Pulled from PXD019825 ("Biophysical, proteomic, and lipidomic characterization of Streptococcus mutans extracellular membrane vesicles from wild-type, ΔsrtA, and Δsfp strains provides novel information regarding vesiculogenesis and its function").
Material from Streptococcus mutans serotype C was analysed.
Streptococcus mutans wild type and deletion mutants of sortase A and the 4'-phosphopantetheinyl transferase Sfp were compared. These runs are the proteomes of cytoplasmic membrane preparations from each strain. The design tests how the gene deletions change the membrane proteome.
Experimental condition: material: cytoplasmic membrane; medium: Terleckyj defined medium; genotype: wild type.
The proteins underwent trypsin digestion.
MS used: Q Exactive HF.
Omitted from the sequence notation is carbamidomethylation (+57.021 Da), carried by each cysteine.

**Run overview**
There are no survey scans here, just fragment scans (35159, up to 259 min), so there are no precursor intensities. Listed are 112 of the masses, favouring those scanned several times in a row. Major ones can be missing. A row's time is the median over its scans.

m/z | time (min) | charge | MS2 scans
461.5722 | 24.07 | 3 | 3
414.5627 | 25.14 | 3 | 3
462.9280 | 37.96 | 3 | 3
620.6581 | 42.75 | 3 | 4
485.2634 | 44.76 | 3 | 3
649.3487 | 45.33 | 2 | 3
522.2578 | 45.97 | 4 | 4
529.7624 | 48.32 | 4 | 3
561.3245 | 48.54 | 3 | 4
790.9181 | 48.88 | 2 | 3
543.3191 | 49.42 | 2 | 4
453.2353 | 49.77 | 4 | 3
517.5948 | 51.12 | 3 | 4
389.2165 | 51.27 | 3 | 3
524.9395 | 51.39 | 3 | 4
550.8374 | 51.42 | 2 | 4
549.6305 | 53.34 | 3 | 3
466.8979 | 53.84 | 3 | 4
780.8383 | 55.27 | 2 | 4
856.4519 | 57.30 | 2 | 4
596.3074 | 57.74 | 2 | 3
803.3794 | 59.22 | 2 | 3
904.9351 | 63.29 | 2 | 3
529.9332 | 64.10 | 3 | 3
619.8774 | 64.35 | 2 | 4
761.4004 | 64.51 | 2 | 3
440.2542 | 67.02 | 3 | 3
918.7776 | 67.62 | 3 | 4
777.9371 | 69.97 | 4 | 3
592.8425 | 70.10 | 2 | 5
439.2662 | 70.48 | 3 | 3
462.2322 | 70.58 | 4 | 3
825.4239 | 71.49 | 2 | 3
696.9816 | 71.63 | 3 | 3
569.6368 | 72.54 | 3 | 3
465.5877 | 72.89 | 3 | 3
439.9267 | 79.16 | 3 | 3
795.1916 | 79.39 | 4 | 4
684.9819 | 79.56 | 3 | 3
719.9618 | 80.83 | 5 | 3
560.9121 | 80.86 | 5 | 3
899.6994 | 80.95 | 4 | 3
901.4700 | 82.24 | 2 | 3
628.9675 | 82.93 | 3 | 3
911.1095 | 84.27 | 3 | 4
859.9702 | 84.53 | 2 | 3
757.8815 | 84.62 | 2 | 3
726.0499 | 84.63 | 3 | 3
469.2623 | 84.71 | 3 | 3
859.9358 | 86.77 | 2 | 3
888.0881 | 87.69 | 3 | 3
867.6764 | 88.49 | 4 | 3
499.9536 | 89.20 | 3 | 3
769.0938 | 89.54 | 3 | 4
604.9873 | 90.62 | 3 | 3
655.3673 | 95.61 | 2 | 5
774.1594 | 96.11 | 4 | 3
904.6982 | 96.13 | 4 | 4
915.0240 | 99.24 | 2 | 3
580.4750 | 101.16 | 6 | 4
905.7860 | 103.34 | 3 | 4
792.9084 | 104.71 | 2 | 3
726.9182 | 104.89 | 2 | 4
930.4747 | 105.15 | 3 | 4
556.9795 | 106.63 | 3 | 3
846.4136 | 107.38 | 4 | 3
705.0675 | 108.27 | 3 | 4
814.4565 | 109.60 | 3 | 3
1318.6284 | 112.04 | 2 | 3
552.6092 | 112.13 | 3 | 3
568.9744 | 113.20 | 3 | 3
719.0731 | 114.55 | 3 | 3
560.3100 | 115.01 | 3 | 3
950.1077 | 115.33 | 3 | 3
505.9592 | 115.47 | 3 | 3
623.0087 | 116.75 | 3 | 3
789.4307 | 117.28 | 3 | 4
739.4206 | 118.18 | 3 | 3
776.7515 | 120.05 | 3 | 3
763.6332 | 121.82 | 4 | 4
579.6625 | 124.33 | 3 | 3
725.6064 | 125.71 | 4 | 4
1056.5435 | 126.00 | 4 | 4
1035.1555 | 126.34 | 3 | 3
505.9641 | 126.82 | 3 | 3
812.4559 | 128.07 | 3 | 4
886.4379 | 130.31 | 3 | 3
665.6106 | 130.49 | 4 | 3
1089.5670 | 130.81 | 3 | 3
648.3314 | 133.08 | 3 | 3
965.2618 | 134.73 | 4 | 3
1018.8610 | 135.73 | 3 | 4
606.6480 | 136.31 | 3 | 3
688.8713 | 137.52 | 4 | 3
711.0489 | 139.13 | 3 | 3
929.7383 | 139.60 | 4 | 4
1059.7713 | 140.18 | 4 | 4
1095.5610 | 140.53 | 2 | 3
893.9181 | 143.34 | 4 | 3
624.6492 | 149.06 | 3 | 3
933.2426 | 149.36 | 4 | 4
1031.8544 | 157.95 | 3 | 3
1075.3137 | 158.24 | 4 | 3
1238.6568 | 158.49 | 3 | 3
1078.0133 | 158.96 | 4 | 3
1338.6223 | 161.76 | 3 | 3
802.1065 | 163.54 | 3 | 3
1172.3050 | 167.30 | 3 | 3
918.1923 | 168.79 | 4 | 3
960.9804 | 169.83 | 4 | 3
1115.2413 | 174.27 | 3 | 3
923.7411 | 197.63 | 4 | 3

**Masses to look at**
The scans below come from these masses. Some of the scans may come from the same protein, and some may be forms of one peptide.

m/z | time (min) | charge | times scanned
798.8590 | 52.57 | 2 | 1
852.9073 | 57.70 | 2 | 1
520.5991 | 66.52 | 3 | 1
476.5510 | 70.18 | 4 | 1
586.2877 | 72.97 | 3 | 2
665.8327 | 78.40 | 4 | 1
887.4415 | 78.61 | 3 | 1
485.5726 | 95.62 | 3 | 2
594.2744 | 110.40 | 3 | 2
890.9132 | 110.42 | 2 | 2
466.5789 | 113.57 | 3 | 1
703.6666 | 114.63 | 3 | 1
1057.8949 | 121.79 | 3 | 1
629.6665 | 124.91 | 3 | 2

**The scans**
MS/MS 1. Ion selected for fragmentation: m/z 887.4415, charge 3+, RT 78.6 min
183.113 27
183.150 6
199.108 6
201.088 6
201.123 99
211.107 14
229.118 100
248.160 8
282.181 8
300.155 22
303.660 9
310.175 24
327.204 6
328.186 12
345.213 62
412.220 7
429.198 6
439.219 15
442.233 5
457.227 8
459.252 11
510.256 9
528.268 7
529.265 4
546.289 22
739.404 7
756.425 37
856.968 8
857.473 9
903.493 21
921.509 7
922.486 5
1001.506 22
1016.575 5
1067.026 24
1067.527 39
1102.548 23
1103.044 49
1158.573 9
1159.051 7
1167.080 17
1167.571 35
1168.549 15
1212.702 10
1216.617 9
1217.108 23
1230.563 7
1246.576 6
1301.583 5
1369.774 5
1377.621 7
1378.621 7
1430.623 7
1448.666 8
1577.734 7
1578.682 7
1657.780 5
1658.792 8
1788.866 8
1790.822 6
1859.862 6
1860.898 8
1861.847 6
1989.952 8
Top candidate: EVVEAMCENTERPVIFPISNPTK 99%
Source protein: Malolactic enzyme (IGS65_008360, A0AAX1K1Q5)
Fragment annotation: {"y2": 248.160, "y3": 345.213, "y4": 459.252, "y5": 546.289, "y7": 756.425, "y8": 903.493, "y9": 1016.575, "y11": 1212.702, "y15(2+)": 856.968, "y17(2+)": 1001.506, "y18(2+)": 1067.026, "y19(2+)": 1102.548, "y20(2+)": 1167.080, "y21(2+)": 1216.617, "b2": 229.118, "b3": 328.186, "b4": 457.227, "b5": 528.268, "y3-H2O": 327.204, "y4-NH3": 442.233, "y5-NH3": 529.265, "y7-NH3": 739.404, "b2-H2O": 211.107, "b3-H2O": 310.175, "b4-H2O": 439.219, "b5-H2O": 510.256, "b12-H2O": 1430.623, "a2": 201.123, "int(PT)": 199.108, "int(EA)": 201.088, "int(VEA)": 300.155, "int(PISN)": 412.220, "y15(2+) M+1": 857.473, "y18(2+) M+1": 1067.527, "y19(2+) M+1": 1103.044}

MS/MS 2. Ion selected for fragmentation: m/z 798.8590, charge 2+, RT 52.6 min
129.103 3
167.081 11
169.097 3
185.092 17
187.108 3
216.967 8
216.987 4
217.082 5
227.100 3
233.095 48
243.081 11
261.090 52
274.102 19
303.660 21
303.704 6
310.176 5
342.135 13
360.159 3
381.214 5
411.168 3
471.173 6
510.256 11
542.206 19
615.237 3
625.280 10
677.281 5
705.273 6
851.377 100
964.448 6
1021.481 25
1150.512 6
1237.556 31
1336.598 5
Top candidate: EMVSEGLPEDEAYK 99%
Source protein: Malolactic enzyme (IGS65_008360, A0AAX1K1Q5)
Fragment annotation: {"y2": 310.176, "y3": 381.214, "y4": 510.256, "y5": 625.280, "y7": 851.377, "y9": 1021.481, "y10": 1150.512, "y11": 1237.556, "b2": 261.090, "b3": 360.159, "y1-H2O": 129.103, "b2-H2O": 243.081, "b6-H2O": 615.237, "a2": 233.095, "int(VS-H2O)": 169.097, "int(VS)": 187.108, "int(SE)": 217.082, "int(PE)": 227.100, "int(SEG)": 274.102, "int(PEDE)": 471.173, "int(PEDEA)": 542.206, "int(PEDEAY)": 705.273}

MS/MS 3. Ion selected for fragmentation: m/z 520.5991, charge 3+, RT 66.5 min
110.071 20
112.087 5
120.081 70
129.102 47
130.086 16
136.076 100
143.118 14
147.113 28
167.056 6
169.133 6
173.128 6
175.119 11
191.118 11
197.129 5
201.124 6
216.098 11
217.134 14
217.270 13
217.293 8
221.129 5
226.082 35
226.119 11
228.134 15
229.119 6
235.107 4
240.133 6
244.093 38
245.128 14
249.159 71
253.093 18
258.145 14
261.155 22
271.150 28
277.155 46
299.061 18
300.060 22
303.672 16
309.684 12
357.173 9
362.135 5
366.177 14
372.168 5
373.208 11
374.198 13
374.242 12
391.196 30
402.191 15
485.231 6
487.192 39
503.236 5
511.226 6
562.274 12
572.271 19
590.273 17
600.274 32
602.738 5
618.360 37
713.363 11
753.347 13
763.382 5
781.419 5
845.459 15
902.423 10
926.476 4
Top candidate: YAHDILNDPFLNK 99%
Source protein: Malolactic enzyme (IGS65_008360, A0AAX1K1Q5)
Fragment annotation: {"y1": 147.113, "y2": 261.155, "y3": 374.242, "y5": 618.360, "y5(2+)": 309.684, "b2": 235.107, "b3": 372.168, "b4": 487.192, "b5": 600.274, "b6": 713.363, "y1-H2O": 129.102, "y1-NH3": 130.086, "int(HDI)": 366.177, "Imm-H": 110.071, "Imm-F": 120.081, "Imm-Y": 136.076}

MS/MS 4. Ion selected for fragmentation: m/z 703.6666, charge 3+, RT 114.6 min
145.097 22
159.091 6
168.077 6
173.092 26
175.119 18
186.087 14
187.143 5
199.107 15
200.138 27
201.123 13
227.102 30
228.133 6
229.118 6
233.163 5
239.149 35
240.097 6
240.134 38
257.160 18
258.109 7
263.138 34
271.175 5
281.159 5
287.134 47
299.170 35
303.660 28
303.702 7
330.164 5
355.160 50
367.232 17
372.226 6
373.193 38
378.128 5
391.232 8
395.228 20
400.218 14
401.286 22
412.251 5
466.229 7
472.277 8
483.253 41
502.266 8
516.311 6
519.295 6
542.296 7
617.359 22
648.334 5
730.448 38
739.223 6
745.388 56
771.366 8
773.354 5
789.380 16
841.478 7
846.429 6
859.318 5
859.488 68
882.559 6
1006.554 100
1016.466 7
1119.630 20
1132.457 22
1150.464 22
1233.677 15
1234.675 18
Top candidate: QGLLFDDMDDLTPEQKPF 99%
Source protein: Malolactic enzyme (IGS65_008360, A0AAX1K1Q5)
Fragment annotation: {"y2": 263.138, "y3": 391.232, "y4": 519.295, "y5": 648.334, "y6": 745.388, "y6(2+)": 373.193, "y7": 846.429, "b2": 186.087, "b3": 299.170, "b4": 412.251, "b7": 789.380, "b10": 1150.464, "y4-NH3": 502.266, "b2-H2O": 168.077, "b3-H2O": 281.159, "b4-NH3": 395.228, "b5-NH3": 542.296, "b7-H2O": 771.366, "b10-H2O": 1132.457, "a3": 271.175, "int(DLT)": 330.164, "int(PEQ)": 355.160, "int(FDD)": 378.128, "int(PEQK)": 483.253}

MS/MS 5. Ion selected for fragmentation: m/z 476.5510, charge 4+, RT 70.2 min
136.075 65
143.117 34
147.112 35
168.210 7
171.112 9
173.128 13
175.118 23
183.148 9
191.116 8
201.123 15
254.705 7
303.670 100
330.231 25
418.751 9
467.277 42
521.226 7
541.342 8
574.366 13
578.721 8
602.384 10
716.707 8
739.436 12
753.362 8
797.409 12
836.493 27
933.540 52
Top candidate: KKFGLIGLLPPHIQTLK 90%
Source protein: Malolactic enzyme (IGS65_008360, A0AAX1K1Q5)
Fragment annotation: {"y1": 147.112, "y5": 602.384, "y6": 739.436, "y7": 836.493, "y7(2+)": 418.751, "y8": 933.540, "y8(2+)": 467.277, "b5": 574.366}

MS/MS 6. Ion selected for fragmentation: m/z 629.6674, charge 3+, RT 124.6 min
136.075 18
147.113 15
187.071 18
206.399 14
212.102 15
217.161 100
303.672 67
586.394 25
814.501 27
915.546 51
Top candidate: ADFPNADQLTDLLQVVK 90%
Source protein: Malolactic enzyme (IGS65_008360, A0AAX1K1Q5)
Fragment annotation: {"y1": 147.113, "y5": 586.394, "y7": 814.501, "y8": 915.546, "b2": 187.071}

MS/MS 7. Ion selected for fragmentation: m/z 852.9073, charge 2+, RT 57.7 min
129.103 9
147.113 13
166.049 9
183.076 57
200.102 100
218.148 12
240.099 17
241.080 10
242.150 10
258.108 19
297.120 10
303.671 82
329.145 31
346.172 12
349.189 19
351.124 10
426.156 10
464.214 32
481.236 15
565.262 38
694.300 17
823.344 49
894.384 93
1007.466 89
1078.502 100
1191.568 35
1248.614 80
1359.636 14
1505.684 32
Top candidate: AQEQGLALAEETDMAK 99%
Source protein: Malolactic enzyme (IGS65_008360, A0AAX1K1Q5)
Fragment annotation: {"y1": 147.113, "y2": 218.148, "y3": 349.189, "y4": 464.214, "y5": 565.262, "y6": 694.300, "y7": 823.344, "y8": 894.384, "y9": 1007.466, "y10": 1078.502, "y12": 1248.614, "b2": 200.102, "b3": 329.145, "y1-H2O": 129.103, "y13-NH3": 1359.636, "b2-NH3": 183.076, "int(QE-H2O)": 240.099, "int(GLA)": 242.150, "int(QE)": 258.108}

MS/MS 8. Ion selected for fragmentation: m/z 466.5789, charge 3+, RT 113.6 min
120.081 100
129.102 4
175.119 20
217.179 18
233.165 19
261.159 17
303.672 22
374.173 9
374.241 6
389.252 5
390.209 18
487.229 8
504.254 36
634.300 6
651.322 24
Top candidate: LFLMEIFNTNR 99%
Source protein: Malolactic enzyme (IGS65_008360, A0AAX1K1Q5)
Fragment annotation: {"y1": 175.119, "y3": 390.209, "y4": 504.254, "y5": 651.322, "b2": 261.159, "b3": 374.241, "y4-NH3": 487.229, "y5-NH3": 634.300, "a2": 233.165, "int(LME)": 374.173, "Imm-F": 120.081}

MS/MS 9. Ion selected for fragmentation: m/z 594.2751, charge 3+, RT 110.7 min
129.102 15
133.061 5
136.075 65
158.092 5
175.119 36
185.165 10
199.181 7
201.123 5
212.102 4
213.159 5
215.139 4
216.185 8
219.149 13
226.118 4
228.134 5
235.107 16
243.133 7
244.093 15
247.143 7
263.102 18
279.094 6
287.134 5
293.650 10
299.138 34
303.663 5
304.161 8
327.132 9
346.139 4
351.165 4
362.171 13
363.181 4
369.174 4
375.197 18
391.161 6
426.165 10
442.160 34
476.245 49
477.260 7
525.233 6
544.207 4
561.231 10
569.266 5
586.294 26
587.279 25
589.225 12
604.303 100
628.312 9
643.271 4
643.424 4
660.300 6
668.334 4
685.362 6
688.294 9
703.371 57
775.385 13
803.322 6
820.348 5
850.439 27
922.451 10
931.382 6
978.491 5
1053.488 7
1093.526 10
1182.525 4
Top candidate: YYDFVDQFVQTAER 99%
Source protein: Malolactic enzyme (IGS65_008360, A0AAX1K1Q5)
Fragment annotation: {"y1": 175.119, "y2": 304.161, "y3": 375.197, "y4": 476.245, "y5": 604.303, "y6": 703.371, "y7": 850.439, "y8": 978.491, "y9": 1093.526, "b2": 327.132, "b3": 442.160, "b4": 589.225, "b5": 688.294, "b6": 803.322, "b7": 931.382, "y1-NH3": 158.092, "y2-NH3": 287.134, "y5-H2O": 586.294, "y5-NH3": 587.279, "y5-H2O(2+)": 293.650, "y6-H2O": 685.362, "a2": 299.138, "a4": 561.231, "a5": 660.300, "int(FV-CO)": 219.149, "int(VQ)": 228.134, "int(DF-CO)": 235.107, "int(DQ)": 244.093, "int(FV)": 247.143, "int(DF)": 263.102, "int(YD)": 279.094, "int(DFV)": 362.171, "int(DQF)": 391.161, "int(YDF)": 426.165, "int(YDFV)": 525.233, "Imm-Y": 136.075}

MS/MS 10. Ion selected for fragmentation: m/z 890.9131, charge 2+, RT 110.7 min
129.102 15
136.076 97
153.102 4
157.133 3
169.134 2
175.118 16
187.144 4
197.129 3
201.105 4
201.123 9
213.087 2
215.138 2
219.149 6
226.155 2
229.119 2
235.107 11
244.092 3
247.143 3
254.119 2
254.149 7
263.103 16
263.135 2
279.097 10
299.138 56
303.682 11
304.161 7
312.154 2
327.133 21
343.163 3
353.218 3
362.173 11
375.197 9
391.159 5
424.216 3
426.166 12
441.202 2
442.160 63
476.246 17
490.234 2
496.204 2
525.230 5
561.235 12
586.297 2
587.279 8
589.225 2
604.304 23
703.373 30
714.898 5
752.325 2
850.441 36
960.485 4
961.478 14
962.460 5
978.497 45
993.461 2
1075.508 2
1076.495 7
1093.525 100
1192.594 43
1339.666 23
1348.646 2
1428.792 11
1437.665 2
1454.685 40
The same neutral mass as scan 9, in a different charge state and at about the same time. Shared peaks include that scan's y2, y3, y4, y5, y6, y7, y8 and y9.
Top candidate: YYDFVDQFVQTAER 99%
Source protein: Malolactic enzyme (IGS65_008360, A0AAX1K1Q5)
Fragment annotation: {"y1": 175.118, "y2": 304.161, "y3": 375.197, "y4": 476.246, "y5": 604.304, "y6": 703.373, "y7": 850.441, "y8": 978.497, "y9": 1093.525, "y10": 1192.594, "y11": 1339.666, "y12": 1454.685, "b2": 327.133, "b3": 442.160, "b4": 589.225, "y5-H2O": 586.297, "y5-NH3": 587.279, "y8-H2O": 960.485, "y8-NH3": 961.478, "y9-H2O": 1075.508, "y9-NH3": 1076.495, "y12-NH3": 1437.665, "a2": 299.138, "a4": 561.235, "int(FV-CO)": 219.149, "int(DF-CO)": 235.107, "int(DQ)": 244.092, "int(FV)": 247.143, "int(DF)": 263.103, "int(YD)": 279.097, "int(VDQ)": 343.163, "int(DFV)": 362.173, "int(DQF)": 391.159, "int(YDF)": 426.166, "int(YDFV)": 525.230, "Imm-Y": 136.076}

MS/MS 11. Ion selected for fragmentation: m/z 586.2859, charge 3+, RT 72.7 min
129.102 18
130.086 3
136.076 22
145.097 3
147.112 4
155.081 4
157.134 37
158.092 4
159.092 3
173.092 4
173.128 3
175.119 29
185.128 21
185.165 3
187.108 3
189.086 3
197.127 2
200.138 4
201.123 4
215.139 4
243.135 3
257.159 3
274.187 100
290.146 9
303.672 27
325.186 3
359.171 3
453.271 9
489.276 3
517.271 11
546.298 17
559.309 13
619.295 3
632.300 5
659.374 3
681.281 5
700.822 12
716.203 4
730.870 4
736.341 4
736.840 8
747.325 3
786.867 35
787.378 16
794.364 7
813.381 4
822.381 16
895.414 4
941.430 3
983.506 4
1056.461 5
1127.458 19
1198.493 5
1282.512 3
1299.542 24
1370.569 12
Top candidate: no peptide assigned

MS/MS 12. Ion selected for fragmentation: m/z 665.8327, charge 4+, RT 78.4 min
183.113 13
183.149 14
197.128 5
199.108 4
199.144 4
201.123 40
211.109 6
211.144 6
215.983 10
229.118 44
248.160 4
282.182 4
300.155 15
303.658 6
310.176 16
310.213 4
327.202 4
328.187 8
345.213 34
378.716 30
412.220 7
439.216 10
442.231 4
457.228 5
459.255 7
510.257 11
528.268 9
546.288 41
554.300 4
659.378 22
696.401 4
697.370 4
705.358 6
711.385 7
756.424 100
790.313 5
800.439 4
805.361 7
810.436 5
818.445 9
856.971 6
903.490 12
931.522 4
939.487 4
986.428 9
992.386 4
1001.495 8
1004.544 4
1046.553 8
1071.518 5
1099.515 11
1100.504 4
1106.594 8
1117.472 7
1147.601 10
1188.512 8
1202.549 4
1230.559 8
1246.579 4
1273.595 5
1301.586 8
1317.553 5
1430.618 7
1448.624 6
Same neutral mass as scan 1, in a different charge state and at about the same time. The peaks in common include scan 1's y2, y3, y4, y5, y7, y8, y15(2+) and y17(2+).
Top candidate: EVVEAMCENTERPVIFPISNPTK 99%
Source protein: Malolactic enzyme (IGS65_008360, A0AAX1K1Q5)
Fragment annotation: {"y2": 248.160, "y3": 345.213, "y4": 459.255, "y5": 546.288, "y6": 659.378, "y7": 756.424, "y7(2+)": 378.716, "y8": 903.490, "y15(2+)": 856.971, "y17(2+)": 1001.495, "b2": 229.118, "b3": 328.187, "b4": 457.228, "b5": 528.268, "b12": 1448.624, "y3-H2O": 327.202, "y4-NH3": 442.231, "b2-H2O": 211.109, "b3-H2O": 310.176, "b4-H2O": 439.216, "b5-H2O": 510.257, "b12-H2O": 1430.618, "a2": 201.123, "int(PI-CO)": 183.149, "int(PV)": 197.128, "int(PT)": 199.108, "int(VV)": 199.144, "int(PI)": 211.144, "int(VEA)": 300.155, "int(PVI)": 310.213, "int(PISN)": 412.220}

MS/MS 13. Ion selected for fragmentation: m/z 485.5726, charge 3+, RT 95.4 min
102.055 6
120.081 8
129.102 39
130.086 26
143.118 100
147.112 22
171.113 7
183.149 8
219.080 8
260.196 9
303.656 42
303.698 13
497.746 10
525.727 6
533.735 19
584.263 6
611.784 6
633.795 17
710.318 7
Top candidate: not identified

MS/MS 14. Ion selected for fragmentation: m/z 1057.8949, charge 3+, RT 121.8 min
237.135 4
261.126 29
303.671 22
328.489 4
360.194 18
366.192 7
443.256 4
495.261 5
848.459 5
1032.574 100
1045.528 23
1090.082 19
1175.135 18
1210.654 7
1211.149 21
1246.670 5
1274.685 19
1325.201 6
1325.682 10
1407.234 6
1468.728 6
Top candidate: LM(ox)VYTGAAGIDPATVLPLVIDAGTNREELR 90%
Source protein: Malolactic enzyme (IGS65_008360, A0AAX1K1Q5)
Fragment annotation: {"y9": 1045.528, "y15(2+)": 848.459, "y19(2+)": 1032.574, "y20(2+)": 1090.082, "y22(2+)": 1175.135, "y23(2+)": 1210.654, "y25(2+)": 1274.685, "y26(2+)": 1325.201, "b2": 261.126, "b3": 360.194}

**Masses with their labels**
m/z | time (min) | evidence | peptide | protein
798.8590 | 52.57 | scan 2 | EMVSEGLPEDEAYK | Malolactic enzyme (A0AAX1K1Q5)
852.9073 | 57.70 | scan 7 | AQEQGLALAEETDMAK | Malolactic enzyme (A0AAX1K1Q5)
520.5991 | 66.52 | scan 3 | YAHDILNDPFLNK | Malolactic enzyme (A0AAX1K1Q5)
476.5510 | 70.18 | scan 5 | KKFGLIGLLPPHIQTLK | Malolactic enzyme (A0AAX1K1Q5)
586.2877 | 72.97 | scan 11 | unknown | -
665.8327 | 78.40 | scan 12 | EVVEAMCENTERPVIFPISNPTK | Malolactic enzyme (A0AAX1K1Q5)
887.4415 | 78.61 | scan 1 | EVVEAMCENTERPVIFPISNPTK | Malolactic enzyme (A0AAX1K1Q5)
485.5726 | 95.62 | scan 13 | unknown | -
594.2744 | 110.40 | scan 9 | YYDFVDQFVQTAER | Malolactic enzyme (A0AAX1K1Q5)
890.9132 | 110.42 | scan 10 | YYDFVDQFVQTAER | Malolactic enzyme (A0AAX1K1Q5)
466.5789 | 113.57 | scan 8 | LFLMEIFNTNR | Malolactic enzyme (A0AAX1K1Q5)
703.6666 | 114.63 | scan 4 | QGLLFDDMDDLTPEQKPF | Malolactic enzyme (A0AAX1K1Q5)
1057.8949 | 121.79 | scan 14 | LM(ox)VYTGAAGIDPATVLPLVIDAGTNREELR | Malolactic enzyme (A0AAX1K1Q5)
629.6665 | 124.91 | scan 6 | ADFPNADQLTDLLQVVK | Malolactic enzyme (A0AAX1K1Q5)

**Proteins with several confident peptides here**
- Scans 1, 2, 3, 4, 5, 6, 7, 8, 9, 10, 12 and 14: 10 peptides of Malolactic enzyme (IGS65_008360, A0AAX1K1Q5). These scans cover residues 2-14, 24-40, 61-71, 164-193, 211-224, 305-318, 326-343, 348-364, 384-406 and 514-529 of its 540 residues.